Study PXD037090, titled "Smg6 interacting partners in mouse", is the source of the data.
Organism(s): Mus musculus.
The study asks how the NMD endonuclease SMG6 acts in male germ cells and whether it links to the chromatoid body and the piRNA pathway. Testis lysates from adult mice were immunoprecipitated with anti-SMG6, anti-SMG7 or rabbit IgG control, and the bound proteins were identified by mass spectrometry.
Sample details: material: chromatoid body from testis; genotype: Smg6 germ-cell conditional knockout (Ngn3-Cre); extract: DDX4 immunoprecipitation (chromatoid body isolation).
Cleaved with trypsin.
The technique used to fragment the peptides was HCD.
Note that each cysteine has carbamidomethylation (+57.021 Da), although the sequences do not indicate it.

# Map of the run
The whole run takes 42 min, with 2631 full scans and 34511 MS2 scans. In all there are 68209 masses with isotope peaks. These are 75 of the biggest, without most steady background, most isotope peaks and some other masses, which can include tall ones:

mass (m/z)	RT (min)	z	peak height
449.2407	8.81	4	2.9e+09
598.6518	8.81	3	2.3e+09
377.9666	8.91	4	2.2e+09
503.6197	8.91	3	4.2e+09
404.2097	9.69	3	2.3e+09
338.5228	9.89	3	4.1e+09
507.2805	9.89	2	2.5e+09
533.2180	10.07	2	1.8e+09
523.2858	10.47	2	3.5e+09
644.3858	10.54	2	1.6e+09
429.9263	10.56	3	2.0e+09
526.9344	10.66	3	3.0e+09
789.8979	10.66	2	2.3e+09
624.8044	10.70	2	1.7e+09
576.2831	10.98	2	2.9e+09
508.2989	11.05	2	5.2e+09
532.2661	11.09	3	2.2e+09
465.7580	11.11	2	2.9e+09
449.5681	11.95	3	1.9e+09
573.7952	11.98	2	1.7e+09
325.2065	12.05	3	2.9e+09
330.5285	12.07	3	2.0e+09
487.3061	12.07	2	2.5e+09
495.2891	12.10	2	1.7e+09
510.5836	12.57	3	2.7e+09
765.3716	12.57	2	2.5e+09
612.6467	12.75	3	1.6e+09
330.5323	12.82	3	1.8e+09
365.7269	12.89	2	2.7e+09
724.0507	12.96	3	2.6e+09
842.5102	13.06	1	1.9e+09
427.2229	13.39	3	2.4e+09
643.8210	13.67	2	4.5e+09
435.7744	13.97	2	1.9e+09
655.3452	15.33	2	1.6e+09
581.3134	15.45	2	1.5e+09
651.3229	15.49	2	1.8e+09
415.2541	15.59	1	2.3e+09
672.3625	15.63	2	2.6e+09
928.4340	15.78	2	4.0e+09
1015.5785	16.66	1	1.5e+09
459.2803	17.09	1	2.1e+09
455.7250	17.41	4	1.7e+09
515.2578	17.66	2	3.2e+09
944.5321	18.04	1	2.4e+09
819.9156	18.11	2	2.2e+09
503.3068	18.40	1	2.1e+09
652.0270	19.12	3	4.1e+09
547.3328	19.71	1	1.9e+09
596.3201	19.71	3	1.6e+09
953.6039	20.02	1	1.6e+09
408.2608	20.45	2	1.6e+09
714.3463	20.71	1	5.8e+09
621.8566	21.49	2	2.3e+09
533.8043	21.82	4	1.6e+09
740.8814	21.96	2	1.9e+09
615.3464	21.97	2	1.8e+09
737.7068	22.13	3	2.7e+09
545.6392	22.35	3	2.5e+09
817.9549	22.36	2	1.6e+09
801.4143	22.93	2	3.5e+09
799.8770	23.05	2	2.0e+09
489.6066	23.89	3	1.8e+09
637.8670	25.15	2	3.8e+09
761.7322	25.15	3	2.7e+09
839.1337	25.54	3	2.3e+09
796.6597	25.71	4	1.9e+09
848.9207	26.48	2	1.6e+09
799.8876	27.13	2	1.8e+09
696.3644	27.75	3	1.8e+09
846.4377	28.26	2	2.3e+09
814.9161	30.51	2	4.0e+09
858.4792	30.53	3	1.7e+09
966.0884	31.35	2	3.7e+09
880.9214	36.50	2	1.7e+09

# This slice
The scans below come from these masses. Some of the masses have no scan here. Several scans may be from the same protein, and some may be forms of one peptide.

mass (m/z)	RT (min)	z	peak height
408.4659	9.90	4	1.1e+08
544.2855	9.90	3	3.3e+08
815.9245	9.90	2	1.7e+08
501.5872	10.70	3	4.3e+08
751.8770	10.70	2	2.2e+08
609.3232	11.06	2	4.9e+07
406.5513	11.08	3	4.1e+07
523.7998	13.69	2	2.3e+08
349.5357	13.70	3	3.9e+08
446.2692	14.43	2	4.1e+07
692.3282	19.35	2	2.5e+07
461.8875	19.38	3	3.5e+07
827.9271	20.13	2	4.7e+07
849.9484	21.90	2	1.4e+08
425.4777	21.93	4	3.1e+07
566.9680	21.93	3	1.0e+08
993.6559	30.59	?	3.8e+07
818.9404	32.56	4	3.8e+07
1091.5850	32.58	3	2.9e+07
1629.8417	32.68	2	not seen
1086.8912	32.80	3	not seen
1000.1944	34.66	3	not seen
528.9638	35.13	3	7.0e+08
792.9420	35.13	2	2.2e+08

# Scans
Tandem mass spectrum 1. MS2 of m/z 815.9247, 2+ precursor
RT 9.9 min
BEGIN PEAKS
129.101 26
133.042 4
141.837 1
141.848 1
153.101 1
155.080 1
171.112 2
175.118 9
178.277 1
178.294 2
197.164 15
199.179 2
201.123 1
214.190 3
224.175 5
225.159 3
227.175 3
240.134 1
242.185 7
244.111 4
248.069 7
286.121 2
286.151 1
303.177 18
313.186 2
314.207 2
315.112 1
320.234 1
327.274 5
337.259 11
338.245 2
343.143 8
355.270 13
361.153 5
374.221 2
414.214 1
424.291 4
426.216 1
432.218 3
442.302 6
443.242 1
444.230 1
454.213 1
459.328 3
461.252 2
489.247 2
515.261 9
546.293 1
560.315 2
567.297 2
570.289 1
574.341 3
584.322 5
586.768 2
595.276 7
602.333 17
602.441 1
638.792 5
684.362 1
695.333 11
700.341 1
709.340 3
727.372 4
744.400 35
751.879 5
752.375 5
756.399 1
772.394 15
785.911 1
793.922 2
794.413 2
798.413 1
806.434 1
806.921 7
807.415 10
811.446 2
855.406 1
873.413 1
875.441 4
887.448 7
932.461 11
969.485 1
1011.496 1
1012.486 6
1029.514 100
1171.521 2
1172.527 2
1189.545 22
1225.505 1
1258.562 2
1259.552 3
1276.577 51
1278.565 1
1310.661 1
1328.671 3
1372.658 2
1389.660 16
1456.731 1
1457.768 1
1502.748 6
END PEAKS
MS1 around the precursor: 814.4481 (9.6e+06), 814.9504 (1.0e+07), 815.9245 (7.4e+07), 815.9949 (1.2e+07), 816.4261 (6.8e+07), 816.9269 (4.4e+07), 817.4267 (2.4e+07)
Peak identities: 133.04 = imm C(cam) | 155.08 = internal-PG | 175.12 = y1 | 199.18 = internal-LI-CO | 201.12 = internal-IS | 214.19 = a2 | 224.18 = b2-H2O | 225.16 = b2-NH3 | 227.18 = internal-LI | 242.19 = b2 | 248.07 = internal-SC | 286.12 = internal-PGM | 286.15 = y2-NH3 | 303.18 = y2 | 313.19 = internal-PSK | 314.21 = internal-LIS | 315.11 = internal-CPG | 327.27 = a3 | 337.26 = b3-H2O | 338.25 = b3-NH3 | 343.14 = internal-ISC-H2O | 355.27 = b3 | 361.15 = internal-ISC | 424.29 = b4-H2O | 432.22 = y3 | 442.30 = b4 | 444.23 = b8++ | 515.26 = y9++ | 560.32 = y4 | 570.29 = internal-PSKEQ | 574.34 = a5 | 584.32 = b5-H2O | 586.77 = y10-NH3++ | 595.28 = y10++ | 602.33 = b5 | 638.79 = y11++ | 695.33 = y12++ | 727.37 = y6-NH3 | 744.40 = y6 | 751.88 = y13++ | 752.38 = y13++ M+1 | 806.92 = prec-H2O++ | 807.42 = prec-NH3++ | 875.44 = y7 | 887.45 = b8 | 932.46 = y8 | 1011.50 = y9-H2O | 1012.49 = y9-NH3 | 1029.51 = y9 | 1172.53 = y10-NH3 | 1189.55 = y10 | 1258.56 = y11-H2O | 1259.55 = y11-NH3 | 1276.58 = y11 | 1310.66 = b12-H2O | 1328.67 = b12 | 1389.66 = y12 | 1456.73 = b13 | 1502.75 = y13
Peptide matches:
1. KLISCPGMPSKEQR | very high
From: ATP-dependent RNA helicase DDX4 (Ddx4, Q61496)

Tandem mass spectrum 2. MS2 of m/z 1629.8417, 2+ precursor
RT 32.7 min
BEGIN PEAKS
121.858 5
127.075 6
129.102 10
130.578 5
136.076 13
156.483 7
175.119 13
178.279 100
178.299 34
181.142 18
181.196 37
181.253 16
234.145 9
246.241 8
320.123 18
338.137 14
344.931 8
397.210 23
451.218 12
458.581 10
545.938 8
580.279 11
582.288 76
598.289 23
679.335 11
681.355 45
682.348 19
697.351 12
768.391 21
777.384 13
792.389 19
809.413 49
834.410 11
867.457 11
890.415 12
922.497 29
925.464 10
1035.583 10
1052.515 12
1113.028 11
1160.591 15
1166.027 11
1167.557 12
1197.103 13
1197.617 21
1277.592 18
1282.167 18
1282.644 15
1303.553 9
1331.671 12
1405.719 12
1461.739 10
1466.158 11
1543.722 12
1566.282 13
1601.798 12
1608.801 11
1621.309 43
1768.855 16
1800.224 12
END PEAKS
Peak identities: 129.10 = y1-H2O | 136.08 = imm Y | 234.15 = y2 | 320.12 = b3-H2O | 338.14 = b3 | 397.21 = y3 | 451.22 = b4 | 580.28 = b5-H2O | 582.29 = y5 | 598.29 = b5 | 679.34 = b6-H2O | 681.36 = y6 | 697.35 = b6 | 768.39 = b7 | 792.39 = y7-NH3 | 809.41 = y7 | 867.46 = b8 | 922.50 = y8 | 1035.58 = y9 | 1621.31 = prec-NH3++
Peptide matches:
1. SSYLFVAVGQVGGACRDVQQTILQVGQYSK | high
From: ATP-dependent RNA helicase DDX4 (Ddx4, Q61496)

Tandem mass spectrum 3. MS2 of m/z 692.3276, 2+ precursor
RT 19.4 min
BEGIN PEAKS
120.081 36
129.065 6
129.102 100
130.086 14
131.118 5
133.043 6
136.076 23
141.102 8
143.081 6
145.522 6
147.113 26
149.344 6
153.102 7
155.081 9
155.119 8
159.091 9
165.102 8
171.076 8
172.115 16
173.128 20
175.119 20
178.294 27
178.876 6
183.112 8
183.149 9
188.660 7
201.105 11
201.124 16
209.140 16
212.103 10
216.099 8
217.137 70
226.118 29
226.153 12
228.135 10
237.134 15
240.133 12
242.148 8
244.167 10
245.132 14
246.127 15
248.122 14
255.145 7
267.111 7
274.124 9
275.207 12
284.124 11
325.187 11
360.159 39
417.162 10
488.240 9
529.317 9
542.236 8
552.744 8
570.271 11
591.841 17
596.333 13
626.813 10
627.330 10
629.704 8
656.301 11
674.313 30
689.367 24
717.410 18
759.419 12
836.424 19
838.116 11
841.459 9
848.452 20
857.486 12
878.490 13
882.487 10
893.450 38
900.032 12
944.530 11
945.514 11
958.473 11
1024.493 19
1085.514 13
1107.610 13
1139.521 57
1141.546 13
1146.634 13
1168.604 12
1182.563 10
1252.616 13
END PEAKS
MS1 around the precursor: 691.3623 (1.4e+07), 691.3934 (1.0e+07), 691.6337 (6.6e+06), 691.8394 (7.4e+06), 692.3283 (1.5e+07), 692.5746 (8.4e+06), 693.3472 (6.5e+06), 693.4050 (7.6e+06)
Peak identities: 120.08 = imm F | 129.10 = y1-H2O | 130.09 = y1-NH3 | 147.11 = y1 | 217.14 = a2 | 245.13 = b2 | 275.21 = y2 | 284.12 = internal-GPE | 360.16 = b3 | 570.27 = y10++ | 626.81 = y11++ | 689.37 = y6 | 836.42 = y7 | 893.45 = y8 | 1024.49 = y9 | 1139.52 = y10 | 1252.62 = y11
Peptide matches:
1. MLDMGFGPEMKK | very high
From: ATP-dependent RNA helicase DDX4 (Ddx4, Q61496)

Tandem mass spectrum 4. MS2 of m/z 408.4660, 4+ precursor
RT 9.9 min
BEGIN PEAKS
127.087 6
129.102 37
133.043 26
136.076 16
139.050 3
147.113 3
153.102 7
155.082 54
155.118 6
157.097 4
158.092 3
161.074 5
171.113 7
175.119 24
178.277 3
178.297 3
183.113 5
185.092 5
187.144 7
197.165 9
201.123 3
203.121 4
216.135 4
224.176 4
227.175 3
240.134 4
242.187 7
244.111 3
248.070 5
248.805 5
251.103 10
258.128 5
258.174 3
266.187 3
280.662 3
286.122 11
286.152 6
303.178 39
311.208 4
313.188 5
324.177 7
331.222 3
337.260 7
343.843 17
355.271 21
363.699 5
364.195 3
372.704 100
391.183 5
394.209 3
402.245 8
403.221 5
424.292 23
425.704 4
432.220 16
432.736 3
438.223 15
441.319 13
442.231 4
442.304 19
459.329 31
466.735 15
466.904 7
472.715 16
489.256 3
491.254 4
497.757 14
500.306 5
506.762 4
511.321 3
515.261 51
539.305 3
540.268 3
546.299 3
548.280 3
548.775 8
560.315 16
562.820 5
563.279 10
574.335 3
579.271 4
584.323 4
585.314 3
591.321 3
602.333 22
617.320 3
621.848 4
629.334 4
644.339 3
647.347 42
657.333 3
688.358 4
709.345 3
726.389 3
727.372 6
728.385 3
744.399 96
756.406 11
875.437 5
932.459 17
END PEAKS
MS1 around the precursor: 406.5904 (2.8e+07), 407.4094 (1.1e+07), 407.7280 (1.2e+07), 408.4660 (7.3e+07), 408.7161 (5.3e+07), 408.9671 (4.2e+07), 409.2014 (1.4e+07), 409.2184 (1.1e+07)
Same neutral mass as scan 1, in a different charge state and at about the same time. Recurring here: scan 1's y1, y2, y3, y4, y6, y7, y8 and y9++.
Peak identities: 127.09 = internal-PG-CO | 133.04 = imm C(cam) | 155.08 = internal-PG | 157.10 = internal-PS-CO | 158.09 = y1-NH3 | 175.12 = y1 | 183.11 = internal-IS-H2O | 185.09 = internal-PS | 201.12 = internal-IS | 216.14 = internal-SK | 224.18 = b2-H2O | 227.18 = internal-LI | 242.19 = b2 | 248.07 = internal-SC | 248.81 = y6+++ | 280.66 = y4++ | 286.12 = internal-PGM | 286.15 = y2-NH3 | 303.18 = y2 | 313.19 = internal-PSK | 324.18 = y5++ | 337.26 = b3-H2O | 343.84 = y9+++ | 355.27 = b3 | 363.70 = y6-H2O++ | 372.70 = y6++ | 424.29 = b4-H2O | 432.22 = y3 | 438.22 = y7++ | 442.23 = internal-PSKE | 442.30 = b4 | 466.74 = y8++ | 515.26 = y9++ | 560.32 = y4 | 574.34 = a5 | 584.32 = b5-H2O | 602.33 = b5 | 629.33 = y5-H2O | 647.35 = y5 | 726.39 = y6-H2O | 727.37 = y6-NH3 | 744.40 = y6 | 756.41 = b7 | 875.44 = y7 | 932.46 = y8
Peptide matches:
1. KLISCPGMPSKEQR | very high
From: ATP-dependent RNA helicase DDX4 (Ddx4, Q61496)

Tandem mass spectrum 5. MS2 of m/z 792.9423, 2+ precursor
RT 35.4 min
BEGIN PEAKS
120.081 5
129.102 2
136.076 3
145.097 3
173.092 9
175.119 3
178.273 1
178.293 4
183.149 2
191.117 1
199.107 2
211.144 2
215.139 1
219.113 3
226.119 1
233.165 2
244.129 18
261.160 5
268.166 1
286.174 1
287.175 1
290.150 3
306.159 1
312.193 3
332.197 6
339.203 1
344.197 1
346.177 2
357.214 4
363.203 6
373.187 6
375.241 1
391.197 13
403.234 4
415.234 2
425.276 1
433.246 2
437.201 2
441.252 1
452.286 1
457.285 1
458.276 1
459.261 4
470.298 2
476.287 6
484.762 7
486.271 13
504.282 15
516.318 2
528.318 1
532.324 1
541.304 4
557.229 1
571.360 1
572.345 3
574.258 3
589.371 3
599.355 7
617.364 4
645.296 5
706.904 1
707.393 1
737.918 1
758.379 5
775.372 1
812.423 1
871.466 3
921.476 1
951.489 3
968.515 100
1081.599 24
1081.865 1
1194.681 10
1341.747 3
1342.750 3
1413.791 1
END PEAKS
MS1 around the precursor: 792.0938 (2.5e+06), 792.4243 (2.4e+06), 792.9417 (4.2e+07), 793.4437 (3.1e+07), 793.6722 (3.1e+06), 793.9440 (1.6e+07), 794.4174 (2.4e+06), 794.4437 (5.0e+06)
Peak identities: 120.08 = imm F | 145.10 = a2 | 173.09 = b2 | 175.12 = y1 | 183.15 = internal-LP-CO | 191.12 = internal-AF-CO | 211.14 = internal-LP | 219.11 = internal-AF | 226.12 = b3-H2O | 233.17 = internal-FL-CO | 244.13 = b3 | 261.16 = internal-FL | 290.15 = internal-AAF | 306.16 = y2 | 332.20 = internal-AFL | 363.20 = a4 | 373.19 = b4-H2O | 391.20 = b4 | 403.23 = internal-AAFL | 437.20 = y3 | 476.29 = a5 | 484.76 = y8++ | 486.27 = b5-H2O | 504.28 = b5 | 532.32 = internal-PILAH | 541.30 = y9++ | 557.23 = y4-NH3 | 574.26 = y4 | 589.37 = a6 | 599.36 = b6-H2O | 617.36 = b6 | 645.30 = y5 | 706.90 = y12++ | 758.38 = y6 | 871.47 = y7 | 951.49 = y8-NH3 | 968.52 = y8 | 1081.60 = y9 | 1194.68 = y10 | 1341.75 = y11 | 1342.75 = y11 M+1
Peptide matches:
1. TAAFLLPILAHMMR | very high
From: ATP-dependent RNA helicase DDX4 (Ddx4, Q61496)

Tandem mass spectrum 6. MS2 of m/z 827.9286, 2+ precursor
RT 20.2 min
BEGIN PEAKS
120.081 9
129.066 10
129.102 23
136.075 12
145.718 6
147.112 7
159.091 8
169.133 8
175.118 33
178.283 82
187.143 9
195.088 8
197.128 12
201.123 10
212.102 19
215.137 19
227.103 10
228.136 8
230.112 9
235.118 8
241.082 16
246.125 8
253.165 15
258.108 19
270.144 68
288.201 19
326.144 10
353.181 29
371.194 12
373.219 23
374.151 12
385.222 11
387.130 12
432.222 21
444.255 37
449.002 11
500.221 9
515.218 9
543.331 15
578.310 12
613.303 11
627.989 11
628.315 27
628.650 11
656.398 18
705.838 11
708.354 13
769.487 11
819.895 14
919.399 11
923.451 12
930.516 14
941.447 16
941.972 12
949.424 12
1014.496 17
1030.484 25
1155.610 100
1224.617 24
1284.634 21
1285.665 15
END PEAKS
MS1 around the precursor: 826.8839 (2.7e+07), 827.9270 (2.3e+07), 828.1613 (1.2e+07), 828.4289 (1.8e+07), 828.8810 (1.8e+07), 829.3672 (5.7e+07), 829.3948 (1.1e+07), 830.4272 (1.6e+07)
Peak identities: 175.12 = y1 | 215.14 = a2 | 270.14 = internal-APT | 353.18 = b3-H2O | 371.19 = b3 | 373.22 = y3 | 387.13 = internal-PEC | 444.26 = y4 | 543.33 = y5 | 578.31 = y10++ | 613.30 = internal-PECII | 656.40 = y6 | 769.49 = y7 | 1155.61 = y10
Peptide matches:
1. ELQEPECIIVAPTR | very high
From: ATP-dependent RNA helicase DDX4 (Ddx4, Q61496)

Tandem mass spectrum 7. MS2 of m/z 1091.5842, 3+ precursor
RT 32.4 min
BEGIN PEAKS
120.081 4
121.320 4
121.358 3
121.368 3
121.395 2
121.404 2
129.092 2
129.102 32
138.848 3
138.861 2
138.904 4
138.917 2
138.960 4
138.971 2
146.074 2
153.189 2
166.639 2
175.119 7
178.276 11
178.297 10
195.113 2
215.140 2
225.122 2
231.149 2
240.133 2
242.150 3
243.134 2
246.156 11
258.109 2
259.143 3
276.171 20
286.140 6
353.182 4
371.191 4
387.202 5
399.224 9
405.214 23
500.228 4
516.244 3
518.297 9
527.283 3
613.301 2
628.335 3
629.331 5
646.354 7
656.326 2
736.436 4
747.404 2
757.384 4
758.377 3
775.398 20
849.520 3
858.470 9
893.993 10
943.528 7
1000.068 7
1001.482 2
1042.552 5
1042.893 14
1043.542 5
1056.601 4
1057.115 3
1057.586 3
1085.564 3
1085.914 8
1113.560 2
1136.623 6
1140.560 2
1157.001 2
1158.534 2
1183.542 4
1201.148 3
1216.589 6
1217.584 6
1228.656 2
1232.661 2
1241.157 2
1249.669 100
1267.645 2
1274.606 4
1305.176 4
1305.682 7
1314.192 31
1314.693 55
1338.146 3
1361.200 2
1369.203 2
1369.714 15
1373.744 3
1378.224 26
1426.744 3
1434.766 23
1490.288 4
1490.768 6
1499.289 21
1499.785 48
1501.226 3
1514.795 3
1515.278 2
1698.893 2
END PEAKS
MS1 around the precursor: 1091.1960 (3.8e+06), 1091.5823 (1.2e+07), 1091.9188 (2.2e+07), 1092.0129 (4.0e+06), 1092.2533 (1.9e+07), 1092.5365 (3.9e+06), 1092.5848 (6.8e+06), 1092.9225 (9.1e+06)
Peak identities: 120.08 = imm F | 175.12 = y1 | 215.14 = internal-EL-CO | 225.12 = internal-EL-H2O | 242.15 = internal-LQ | 243.13 = internal-EL | 246.16 = y2 | 258.11 = internal-QE | 259.14 = b2-NH3 | 276.17 = b2 | 353.18 = internal-ELQ-H2O | 371.19 = internal-ELQ | 387.20 = b3-H2O | 405.21 = b3 | 516.24 = internal-ECII | 518.30 = b4 | 613.30 = internal-PECII | 629.33 = b5-NH3 | 646.35 = b5 | 747.40 = y6-NH3 | 757.38 = b6-H2O | 758.38 = b6-NH3 | 775.40 = b6 | 858.47 = y14++ | 893.99 = y15++ | 943.53 = y16++ | 1000.07 = y17++ | 1042.55 = y26+++ | 1042.89 = y26+++ M+1 | 1085.91 = prec-NH3+++ | 1136.62 = y19++ | 1201.15 = y20++ | 1241.16 = y21-NH3++ | 1249.67 = y21++ | 1274.61 = b10 | 1305.68 = y22-NH3++ | 1314.19 = y22++ | 1314.69 = y22++ M+1 | 1369.71 = y23-NH3++ | 1378.22 = y23++ | 1434.77 = y24++ | 1490.29 = y25-H2O++ | 1490.77 = y25-NH3++ | 1499.29 = y25++ | 1499.79 = y25++ M+1
Peptide matches:
1. FKELQEPECIIVAPTRELINQIYLEAR | very high
From: ATP-dependent RNA helicase DDX4 (Ddx4, Q61496)

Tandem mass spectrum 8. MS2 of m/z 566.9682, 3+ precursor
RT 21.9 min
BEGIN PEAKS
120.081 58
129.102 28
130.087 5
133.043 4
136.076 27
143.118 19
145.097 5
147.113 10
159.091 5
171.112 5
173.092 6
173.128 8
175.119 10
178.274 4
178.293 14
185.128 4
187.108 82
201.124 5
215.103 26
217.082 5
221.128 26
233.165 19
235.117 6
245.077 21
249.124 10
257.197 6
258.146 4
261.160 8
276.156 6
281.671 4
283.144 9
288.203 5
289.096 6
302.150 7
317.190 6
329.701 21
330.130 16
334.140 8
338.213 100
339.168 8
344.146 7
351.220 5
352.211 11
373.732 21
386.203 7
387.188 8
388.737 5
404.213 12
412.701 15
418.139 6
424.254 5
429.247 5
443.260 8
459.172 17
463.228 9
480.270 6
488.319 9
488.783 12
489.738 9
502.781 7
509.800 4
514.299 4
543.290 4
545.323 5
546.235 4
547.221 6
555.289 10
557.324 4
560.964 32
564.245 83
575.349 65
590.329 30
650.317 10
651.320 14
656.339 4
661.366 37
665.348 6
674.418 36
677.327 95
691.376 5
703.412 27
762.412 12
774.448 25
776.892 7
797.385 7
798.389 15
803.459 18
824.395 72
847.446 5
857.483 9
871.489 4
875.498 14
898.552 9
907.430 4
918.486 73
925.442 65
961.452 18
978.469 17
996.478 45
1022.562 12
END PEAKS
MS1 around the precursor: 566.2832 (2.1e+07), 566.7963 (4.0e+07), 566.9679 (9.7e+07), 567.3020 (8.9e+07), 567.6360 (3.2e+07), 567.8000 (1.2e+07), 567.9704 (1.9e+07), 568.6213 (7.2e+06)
Peak identities: 120.08 = imm F | 129.10 = b2++ | 130.09 = y1-NH3 | 133.04 = imm C(cam) | 145.10 = internal-AT-CO | 147.11 = y1 | 173.09 = internal-AT | 185.13 = internal-IA | 221.13 = internal-TF-CO | 233.17 = internal-FI-CO | 249.12 = internal-TF | 257.20 = b2 | 258.15 = y2-H2O | 261.16 = internal-FI | 276.16 = y2 | 289.10 = internal-CQ | 334.14 = internal-ADF | 339.17 = y5++ | 352.21 = b6++ | 386.20 = y3-H2O | 387.19 = y3-NH3 | 404.21 = y3 | 412.70 = y6++ | 418.14 = internal-CQE | 429.25 = b8-H2O++ | 443.26 = b4 | 463.23 = y7++ | 489.74 = y8-H2O++ | 502.78 = b9-H2O++ | 546.24 = y4-H2O | 547.22 = y4-NH3 | 555.29 = y9++ | 560.96 = prec-H2O+++ | 564.25 = y4 | 590.33 = b5 | 677.33 = y5 | 703.41 = b6 | 774.45 = b7 | 776.89 = b13++ | 824.40 = y6 | 857.48 = b8-H2O | 875.50 = b8 | 907.43 = y7-H2O | 925.44 = y7 | 978.47 = y8-H2O | 996.48 = y8 | 1022.56 = b9
Peptide matches:
1. KKADFIATFLCQEK | very high
From: ATP-dependent RNA helicase DDX4 (Ddx4, Q61496)

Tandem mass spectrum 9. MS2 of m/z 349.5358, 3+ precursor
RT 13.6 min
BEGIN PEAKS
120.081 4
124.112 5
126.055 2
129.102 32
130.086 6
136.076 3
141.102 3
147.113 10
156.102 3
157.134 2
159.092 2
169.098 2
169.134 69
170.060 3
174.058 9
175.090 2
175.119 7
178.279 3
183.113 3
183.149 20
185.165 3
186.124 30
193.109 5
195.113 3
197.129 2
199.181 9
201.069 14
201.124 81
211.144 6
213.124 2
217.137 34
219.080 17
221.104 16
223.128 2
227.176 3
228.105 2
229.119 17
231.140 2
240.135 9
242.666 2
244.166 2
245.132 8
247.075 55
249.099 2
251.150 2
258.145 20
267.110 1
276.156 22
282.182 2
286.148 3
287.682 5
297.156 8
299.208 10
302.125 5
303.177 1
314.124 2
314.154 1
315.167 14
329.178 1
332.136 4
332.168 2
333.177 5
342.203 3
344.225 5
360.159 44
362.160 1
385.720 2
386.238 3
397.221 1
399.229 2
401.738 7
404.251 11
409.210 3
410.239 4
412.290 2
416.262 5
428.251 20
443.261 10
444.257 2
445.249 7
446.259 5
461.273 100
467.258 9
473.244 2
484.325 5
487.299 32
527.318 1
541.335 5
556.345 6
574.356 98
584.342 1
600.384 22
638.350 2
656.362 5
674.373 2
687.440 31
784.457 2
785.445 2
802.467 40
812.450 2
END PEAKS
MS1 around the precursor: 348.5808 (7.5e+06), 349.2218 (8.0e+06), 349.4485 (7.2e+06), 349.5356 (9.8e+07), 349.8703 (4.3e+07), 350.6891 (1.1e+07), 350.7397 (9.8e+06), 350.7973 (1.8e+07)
Peak identities: 129.10 = y1-H2O | 130.09 = y1-NH3 | 147.11 = y1 | 186.12 = internal-GK | 199.18 = internal-II-CO | 201.12 = internal-DI-CO | 217.14 = a2 | 219.08 = internal-MD-CO | 227.18 = internal-II | 229.12 = internal-DI | 231.14 = y4++ | 245.13 = b2 | 247.08 = internal-MD | 258.15 = y2-H2O | 276.16 = y2 | 287.68 = y5++ | 297.16 = internal-GKE-H2O | 299.21 = internal-IGK | 315.17 = internal-GKE | 332.17 = a3 | 342.20 = internal-DII | 344.23 = y6++ | 360.16 = b3 | 386.24 = y3-H2O | 401.74 = y7++ | 404.25 = y3 | 412.29 = internal-IIGK | 428.25 = internal-IGKE | 443.26 = y4-H2O | 445.25 = a4 | 461.27 = y4 | 467.26 = y8++ | 473.24 = b4 | 556.35 = y5-H2O | 574.36 = y5 | 687.44 = y6 | 784.46 = y7-H2O | 785.45 = y7-NH3 | 802.47 = y7
Peptide matches:
1. LMDIIGKEK | very high
From: ATP-dependent RNA helicase DDX4 (Ddx4, Q61496)

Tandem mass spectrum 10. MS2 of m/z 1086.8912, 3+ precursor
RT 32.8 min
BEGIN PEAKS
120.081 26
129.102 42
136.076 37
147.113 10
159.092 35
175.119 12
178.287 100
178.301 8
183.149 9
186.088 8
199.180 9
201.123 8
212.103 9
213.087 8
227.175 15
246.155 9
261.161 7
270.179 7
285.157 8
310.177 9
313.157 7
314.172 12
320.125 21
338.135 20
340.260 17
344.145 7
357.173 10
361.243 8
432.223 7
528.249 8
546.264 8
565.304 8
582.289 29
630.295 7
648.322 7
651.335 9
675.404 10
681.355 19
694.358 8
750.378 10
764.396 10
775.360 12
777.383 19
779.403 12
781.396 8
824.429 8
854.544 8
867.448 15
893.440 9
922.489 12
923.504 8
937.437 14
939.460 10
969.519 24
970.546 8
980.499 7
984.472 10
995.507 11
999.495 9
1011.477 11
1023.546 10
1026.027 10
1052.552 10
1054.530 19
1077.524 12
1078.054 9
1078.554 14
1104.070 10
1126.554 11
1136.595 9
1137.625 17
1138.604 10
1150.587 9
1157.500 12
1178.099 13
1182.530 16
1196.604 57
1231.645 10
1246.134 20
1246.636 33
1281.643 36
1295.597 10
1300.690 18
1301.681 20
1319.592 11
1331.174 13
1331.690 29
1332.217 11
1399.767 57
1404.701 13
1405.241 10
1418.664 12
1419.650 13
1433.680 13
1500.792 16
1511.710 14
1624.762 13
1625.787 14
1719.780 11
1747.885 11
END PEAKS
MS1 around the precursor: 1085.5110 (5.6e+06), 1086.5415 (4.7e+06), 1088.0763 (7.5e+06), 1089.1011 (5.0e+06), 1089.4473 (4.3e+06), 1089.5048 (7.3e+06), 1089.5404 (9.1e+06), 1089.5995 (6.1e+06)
Same neutral mass as scan 2, in a different charge state and at about the same time. Shared peaks include that scan's b3, b8, y5, y6 and y8.
Peak identities: 120.08 = imm F | 129.10 = y1-H2O | 136.08 = imm Y | 147.11 = y1 | 186.09 = internal-GGA | 270.18 = internal-VAV | 285.16 = internal-VGQ | 320.13 = b3-H2O | 338.14 = b3 | 582.29 = y5 | 681.36 = y6 | 750.38 = b7-H2O | 867.45 = b8 | 922.49 = y8 | 1026.03 = y18++ | 1052.55 = b10 | 1054.53 = y19++ | 1104.07 = y20++ | 1196.60 = y22++ | 1246.13 = y23++ | 1246.64 = y23++ M+1 | 1281.64 = y24++ | 1331.17 = y25++ | 1404.70 = y26++
Peptide matches:
1. SSYLFVAVGQVGGACRDVQQTILQVGQYSK | high
From: ATP-dependent RNA helicase DDX4 (Ddx4, Q61496)

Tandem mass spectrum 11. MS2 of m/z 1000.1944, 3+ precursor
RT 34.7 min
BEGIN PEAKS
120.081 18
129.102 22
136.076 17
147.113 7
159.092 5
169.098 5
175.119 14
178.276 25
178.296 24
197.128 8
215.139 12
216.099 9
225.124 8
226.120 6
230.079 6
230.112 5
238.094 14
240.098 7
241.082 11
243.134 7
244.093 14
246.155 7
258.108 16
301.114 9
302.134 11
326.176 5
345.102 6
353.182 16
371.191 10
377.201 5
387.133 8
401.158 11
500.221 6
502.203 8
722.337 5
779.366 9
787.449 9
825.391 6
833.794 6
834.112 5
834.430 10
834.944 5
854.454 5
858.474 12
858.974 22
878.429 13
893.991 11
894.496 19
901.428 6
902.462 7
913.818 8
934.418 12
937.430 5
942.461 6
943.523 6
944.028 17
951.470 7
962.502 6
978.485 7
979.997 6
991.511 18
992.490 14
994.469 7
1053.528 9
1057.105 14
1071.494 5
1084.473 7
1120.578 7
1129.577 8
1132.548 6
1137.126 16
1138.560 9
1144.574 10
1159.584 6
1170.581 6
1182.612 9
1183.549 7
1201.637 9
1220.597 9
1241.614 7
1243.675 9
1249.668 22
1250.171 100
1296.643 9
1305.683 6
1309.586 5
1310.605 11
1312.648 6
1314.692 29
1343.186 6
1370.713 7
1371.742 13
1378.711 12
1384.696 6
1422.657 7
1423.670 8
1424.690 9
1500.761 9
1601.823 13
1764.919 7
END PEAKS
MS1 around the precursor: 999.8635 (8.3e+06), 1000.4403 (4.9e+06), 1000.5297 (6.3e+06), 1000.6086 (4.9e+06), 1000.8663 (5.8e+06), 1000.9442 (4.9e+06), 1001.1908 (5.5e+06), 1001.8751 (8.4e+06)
Against scan 6, this peptide measures about 1343.72 Da heavier. Shared peaks include scan 6's b3 and y1. Shifted by that mass, divided by the ion's charge: scan 6's y10++ to 1250.17 (y21++ here).
Peak identities: 136.08 = imm Y | 175.12 = y1 | 215.14 = a2 | 225.12 = b2-H2O | 243.13 = b2 | 246.16 = y2 | 326.18 = y5++ | 353.18 = b3-H2O | 371.19 = b3 | 387.13 = internal-PEC | 500.22 = internal-PECI | 858.97 = y14++ | 894.50 = y15++ | 944.03 = y16++ | 1057.11 = y18++ | 1120.58 = y9 | 1137.13 = y19++ | 1201.64 = y20++ | 1250.17 = y21++ | 1305.68 = y22-H2O++ | 1314.69 = y22++ | 1378.71 = y23++
Peptide matches:
1. ELQEPECIIVAPTRELIN[Deamidated]QIYLEAR | low
2. ELQEPECIIVAPTRELINQ[Deamidated]IYLEAR | very low
These differ only in where the modification sits.
From: ATP-dependent RNA helicase DDX4 (Ddx4, Q61496)

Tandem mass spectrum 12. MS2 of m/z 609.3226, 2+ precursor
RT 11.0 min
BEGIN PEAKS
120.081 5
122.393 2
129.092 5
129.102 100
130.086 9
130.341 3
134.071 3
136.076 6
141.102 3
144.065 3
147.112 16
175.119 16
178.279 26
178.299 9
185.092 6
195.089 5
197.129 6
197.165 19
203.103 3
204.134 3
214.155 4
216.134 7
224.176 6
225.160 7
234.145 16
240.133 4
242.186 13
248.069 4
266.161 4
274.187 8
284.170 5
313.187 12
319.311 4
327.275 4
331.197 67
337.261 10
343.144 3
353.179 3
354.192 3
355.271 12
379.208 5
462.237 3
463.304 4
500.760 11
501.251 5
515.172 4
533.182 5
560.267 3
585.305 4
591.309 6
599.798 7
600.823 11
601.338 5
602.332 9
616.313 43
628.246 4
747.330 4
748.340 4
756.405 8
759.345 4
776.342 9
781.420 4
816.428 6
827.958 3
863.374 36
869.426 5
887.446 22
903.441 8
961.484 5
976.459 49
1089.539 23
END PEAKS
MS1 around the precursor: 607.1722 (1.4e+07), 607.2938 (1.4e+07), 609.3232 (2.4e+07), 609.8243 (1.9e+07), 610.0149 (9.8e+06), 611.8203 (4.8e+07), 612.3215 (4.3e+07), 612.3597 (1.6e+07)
Against scan 1, this peptide measures about 413.20 Da lighter. Recurring here: scan 1's b2, b3, b5 and b8. Shifted by that mass: scan 1's y4 to 147.11 (y1 here), y6 to 331.20 (y3 here), y7 to 462.24 (y4 here), y9 to 616.31 (y6 here), y10 to 776.34 (y7 here).
Peak identities: 129.10 = y1-H2O | 130.09 = y1-NH3 | 147.11 = y1 | 185.09 = internal-PS | 216.13 = y2-H2O | 224.18 = b2-H2O | 225.16 = b2-NH3 | 234.15 = y2 | 242.19 = b2 | 248.07 = internal-SC | 313.19 = y3-H2O | 327.28 = a3 | 331.20 = y3 | 337.26 = b3-H2O | 355.27 = b3 | 462.24 = y4 | 501.25 = y5-H2O | 585.31 = b5-NH3 | 602.33 = b5 | 616.31 = y6 | 756.41 = b7 | 776.34 = y7 | 863.37 = y8 | 887.45 = b8 | 976.46 = y9 | 1089.54 = y10
Peptide matches:
1. KLISCPGMPSK | very high
From: ATP-dependent RNA helicase DDX4 (Ddx4, Q61496)

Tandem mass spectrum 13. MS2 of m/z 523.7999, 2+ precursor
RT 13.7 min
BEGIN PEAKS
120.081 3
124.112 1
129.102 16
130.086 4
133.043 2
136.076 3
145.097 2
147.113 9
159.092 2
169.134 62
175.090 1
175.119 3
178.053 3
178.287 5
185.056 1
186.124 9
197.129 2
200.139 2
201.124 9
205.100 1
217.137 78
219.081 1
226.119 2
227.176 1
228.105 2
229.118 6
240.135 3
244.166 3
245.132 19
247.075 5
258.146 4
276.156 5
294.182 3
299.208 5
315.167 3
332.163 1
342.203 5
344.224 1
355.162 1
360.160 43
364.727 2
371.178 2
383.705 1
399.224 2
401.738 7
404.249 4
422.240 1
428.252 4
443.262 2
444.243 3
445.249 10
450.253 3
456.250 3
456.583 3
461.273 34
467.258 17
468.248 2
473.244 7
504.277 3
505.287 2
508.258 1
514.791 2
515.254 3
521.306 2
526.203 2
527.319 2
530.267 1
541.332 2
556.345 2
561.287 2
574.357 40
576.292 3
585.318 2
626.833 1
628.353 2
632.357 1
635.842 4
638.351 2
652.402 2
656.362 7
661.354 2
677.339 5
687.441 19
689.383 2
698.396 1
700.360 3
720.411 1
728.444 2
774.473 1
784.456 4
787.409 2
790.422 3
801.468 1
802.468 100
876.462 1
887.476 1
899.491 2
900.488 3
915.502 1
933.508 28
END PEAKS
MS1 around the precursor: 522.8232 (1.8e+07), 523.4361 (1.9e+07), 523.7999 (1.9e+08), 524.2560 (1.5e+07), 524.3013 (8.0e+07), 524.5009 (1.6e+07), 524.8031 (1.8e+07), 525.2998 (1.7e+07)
The same neutral mass as scan 9, at another charge and at about the same time. Recurring here: that scan's y3, y4, y5, y6, y6++, y7, y7++ and y8++.
Peak identities: 129.10 = y1-H2O | 130.09 = y1-NH3 | 147.11 = y1 | 186.12 = internal-GK | 201.12 = internal-DI-CO | 217.14 = a2 | 219.08 = internal-MD-CO | 227.18 = internal-II | 229.12 = internal-DI | 245.13 = b2 | 247.08 = internal-MD | 258.15 = y2-H2O | 276.16 = y2 | 299.21 = internal-IGK | 315.17 = internal-GKE | 332.16 = a3 | 342.20 = internal-DII | 344.22 = y6++ | 360.16 = b3 | 399.22 = internal-DIIG | 401.74 = y7++ | 404.25 = y3 | 428.25 = internal-IGKE | 443.26 = y4-H2O | 444.24 = y4-NH3 | 445.25 = a4 | 461.27 = y4 | 467.26 = y8++ | 473.24 = b4 | 514.79 = prec-H2O++ | 556.35 = y5-H2O | 574.36 = y5 | 687.44 = y6 | 784.46 = y7-H2O | 802.47 = y7 | 900.49 = b8 | 915.50 = y8-H2O | 933.51 = y8
Peptide matches:
1. LMDIIGKEK | very high
From: ATP-dependent RNA helicase DDX4 (Ddx4, Q61496)

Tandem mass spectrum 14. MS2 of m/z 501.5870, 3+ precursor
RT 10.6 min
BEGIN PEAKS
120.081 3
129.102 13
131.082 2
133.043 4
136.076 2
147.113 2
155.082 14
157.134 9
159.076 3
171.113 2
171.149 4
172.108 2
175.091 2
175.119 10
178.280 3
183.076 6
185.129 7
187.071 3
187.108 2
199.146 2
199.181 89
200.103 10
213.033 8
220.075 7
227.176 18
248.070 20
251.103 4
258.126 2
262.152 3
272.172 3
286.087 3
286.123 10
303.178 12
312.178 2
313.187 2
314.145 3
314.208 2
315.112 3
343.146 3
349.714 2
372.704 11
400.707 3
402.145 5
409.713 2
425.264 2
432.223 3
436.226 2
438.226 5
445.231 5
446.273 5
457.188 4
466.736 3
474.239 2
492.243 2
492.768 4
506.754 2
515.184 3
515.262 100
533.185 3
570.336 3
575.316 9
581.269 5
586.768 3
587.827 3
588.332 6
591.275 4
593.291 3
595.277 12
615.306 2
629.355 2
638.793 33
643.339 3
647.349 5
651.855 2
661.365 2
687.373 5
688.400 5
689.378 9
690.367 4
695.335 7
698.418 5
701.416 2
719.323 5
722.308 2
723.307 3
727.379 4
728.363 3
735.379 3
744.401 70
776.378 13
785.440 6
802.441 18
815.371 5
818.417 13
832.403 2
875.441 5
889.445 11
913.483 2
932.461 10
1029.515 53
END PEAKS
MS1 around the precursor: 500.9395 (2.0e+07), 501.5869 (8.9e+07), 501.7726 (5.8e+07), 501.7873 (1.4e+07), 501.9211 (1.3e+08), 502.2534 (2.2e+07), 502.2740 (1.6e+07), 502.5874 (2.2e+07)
Against scan 1, the neutral mass is about 128.10 Da lighter. Shared peaks include scan 1's y6, y7, y8, y9, y9++, y10++, y11++ and y12++. Shifted by that mass: scan 1's b3 to 227.18 (b2 here), b4 to 314.21 (b3 here), b5 to 474.24 (b4 here).
Peak identities: 133.04 = imm C(cam) | 155.08 = internal-PG | 175.12 = y1 | 199.18 = a2 | 220.08 = internal-SC-CO | 227.18 = b2 | 248.07 = internal-SC | 286.12 = internal-PGM | 303.18 = y2 | 313.19 = internal-PSK | 314.21 = b3 | 315.11 = internal-CPG | 372.70 = y6++ | 402.15 = internal-SCPG | 432.22 = y3 | 438.23 = y7++ | 466.74 = y8++ | 474.24 = b4 | 515.26 = y9++ | 586.77 = y10-NH3++ | 595.28 = y10++ | 638.79 = y11++ | 647.35 = y5 | 695.34 = y12++ | 727.38 = y6-NH3 | 744.40 = y6 | 875.44 = y7 | 932.46 = y8 | 1029.52 = y9
Peptide matches:
1. LISCPGMPSKEQR | very high
From: ATP-dependent RNA helicase DDX4 (Ddx4, Q61496)

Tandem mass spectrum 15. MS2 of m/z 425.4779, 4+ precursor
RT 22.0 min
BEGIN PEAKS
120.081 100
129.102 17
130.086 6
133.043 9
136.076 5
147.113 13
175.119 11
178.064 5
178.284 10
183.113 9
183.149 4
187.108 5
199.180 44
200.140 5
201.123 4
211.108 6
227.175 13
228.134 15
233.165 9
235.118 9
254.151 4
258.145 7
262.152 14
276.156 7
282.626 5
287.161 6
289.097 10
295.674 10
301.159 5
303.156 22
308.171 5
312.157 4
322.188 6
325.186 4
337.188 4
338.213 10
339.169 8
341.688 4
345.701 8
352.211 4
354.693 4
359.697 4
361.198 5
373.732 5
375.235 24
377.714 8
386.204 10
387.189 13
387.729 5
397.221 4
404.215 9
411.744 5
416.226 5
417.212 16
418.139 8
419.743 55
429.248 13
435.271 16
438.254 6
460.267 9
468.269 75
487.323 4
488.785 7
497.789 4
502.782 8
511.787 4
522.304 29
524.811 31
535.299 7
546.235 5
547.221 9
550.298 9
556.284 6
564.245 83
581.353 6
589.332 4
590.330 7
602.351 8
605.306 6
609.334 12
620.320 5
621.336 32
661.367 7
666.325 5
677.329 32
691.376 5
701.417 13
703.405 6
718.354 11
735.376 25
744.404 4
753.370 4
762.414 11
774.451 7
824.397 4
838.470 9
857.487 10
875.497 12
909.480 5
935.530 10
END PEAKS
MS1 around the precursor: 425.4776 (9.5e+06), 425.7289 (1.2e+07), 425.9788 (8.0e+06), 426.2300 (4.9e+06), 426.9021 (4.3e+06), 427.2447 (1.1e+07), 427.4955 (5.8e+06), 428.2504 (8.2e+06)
Same neutral mass as scan 8, in a different charge state and at about the same time. Shared peaks include scan 8's b8, y1, y2, y3, y4, y5, y5++ and y6.
Peak identities: 120.08 = imm F | 129.10 = b2++ | 130.09 = y1-NH3 | 133.04 = imm C(cam) | 147.11 = y1 | 258.15 = y2-H2O | 276.16 = y2 | 282.63 = y4++ | 339.17 = y5++ | 352.21 = b6++ | 386.20 = y3-H2O | 387.19 = y3-NH3 | 387.73 = b7++ | 404.22 = y3 | 418.14 = internal-CQE | 429.25 = b8-H2O++ | 438.25 = b8++ | 502.78 = b9-H2O++ | 511.79 = b9++ | 546.24 = y4-H2O | 547.22 = y4-NH3 | 564.25 = y4 | 590.33 = b5 | 677.33 = y5 | 774.45 = b7 | 824.40 = y6 | 857.49 = b8-H2O | 875.50 = b8
Peptide matches:
1. KKADFIATFLCQEK | very high
From: ATP-dependent RNA helicase DDX4 (Ddx4, Q61496)

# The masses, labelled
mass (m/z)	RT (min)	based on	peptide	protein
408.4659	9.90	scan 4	KLISCPGMPSKEQR	Ddx4
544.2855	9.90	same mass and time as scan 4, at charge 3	KLISCPGMPSKEQR	Ddx4
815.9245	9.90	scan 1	KLISCPGMPSKEQR	Ddx4
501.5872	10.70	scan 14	LISCPGMPSKEQR	Ddx4
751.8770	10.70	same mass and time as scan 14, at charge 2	LISCPGMPSKEQR	Ddx4
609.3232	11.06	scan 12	KLISCPGMPSK	Ddx4
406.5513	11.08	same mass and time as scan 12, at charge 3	KLISCPGMPSK	Ddx4
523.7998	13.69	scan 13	LMDIIGKEK	Ddx4
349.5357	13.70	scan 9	LMDIIGKEK	Ddx4
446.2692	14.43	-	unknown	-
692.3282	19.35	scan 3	MLDMGFGPEMKK	Ddx4
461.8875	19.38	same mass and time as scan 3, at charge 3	MLDMGFGPEMKK	Ddx4
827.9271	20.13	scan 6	ELQEPECIIVAPTR	Ddx4
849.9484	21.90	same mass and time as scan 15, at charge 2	KKADFIATFLCQEK	Ddx4
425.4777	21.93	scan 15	KKADFIATFLCQEK	Ddx4
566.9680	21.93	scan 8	KKADFIATFLCQEK	Ddx4
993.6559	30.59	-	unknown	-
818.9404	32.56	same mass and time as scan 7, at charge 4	FKELQEPECIIVAPTRELINQIYLEAR	Ddx4
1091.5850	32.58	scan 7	FKELQEPECIIVAPTRELINQIYLEAR	Ddx4
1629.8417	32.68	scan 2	SSYLFVAVGQVGGACRDVQQTILQVGQYSK	Ddx4
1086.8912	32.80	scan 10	SSYLFVAVGQVGGACRDVQQTILQVGQYSK	Ddx4
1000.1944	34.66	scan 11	ELQEPECIIVAPTRELIN[Deamidated]QIYLEAR (site uncertain)	Ddx4
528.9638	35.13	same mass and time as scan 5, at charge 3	TAAFLLPILAHMMR	Ddx4
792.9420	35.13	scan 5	TAAFLLPILAHMMR	Ddx4

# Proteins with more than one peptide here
- Scans 1, 2, 3, 4, 5, 6, 7, 8, 9, 10, 11, 12, 13, 14 and 15: 11 peptides of ATP-dependent RNA helicase DDX4 (Ddx4, Q61496). These scans cover residues 312-325, 333-359, 399-407, 424-448, 471-500 and 524-537 of its 702 residues.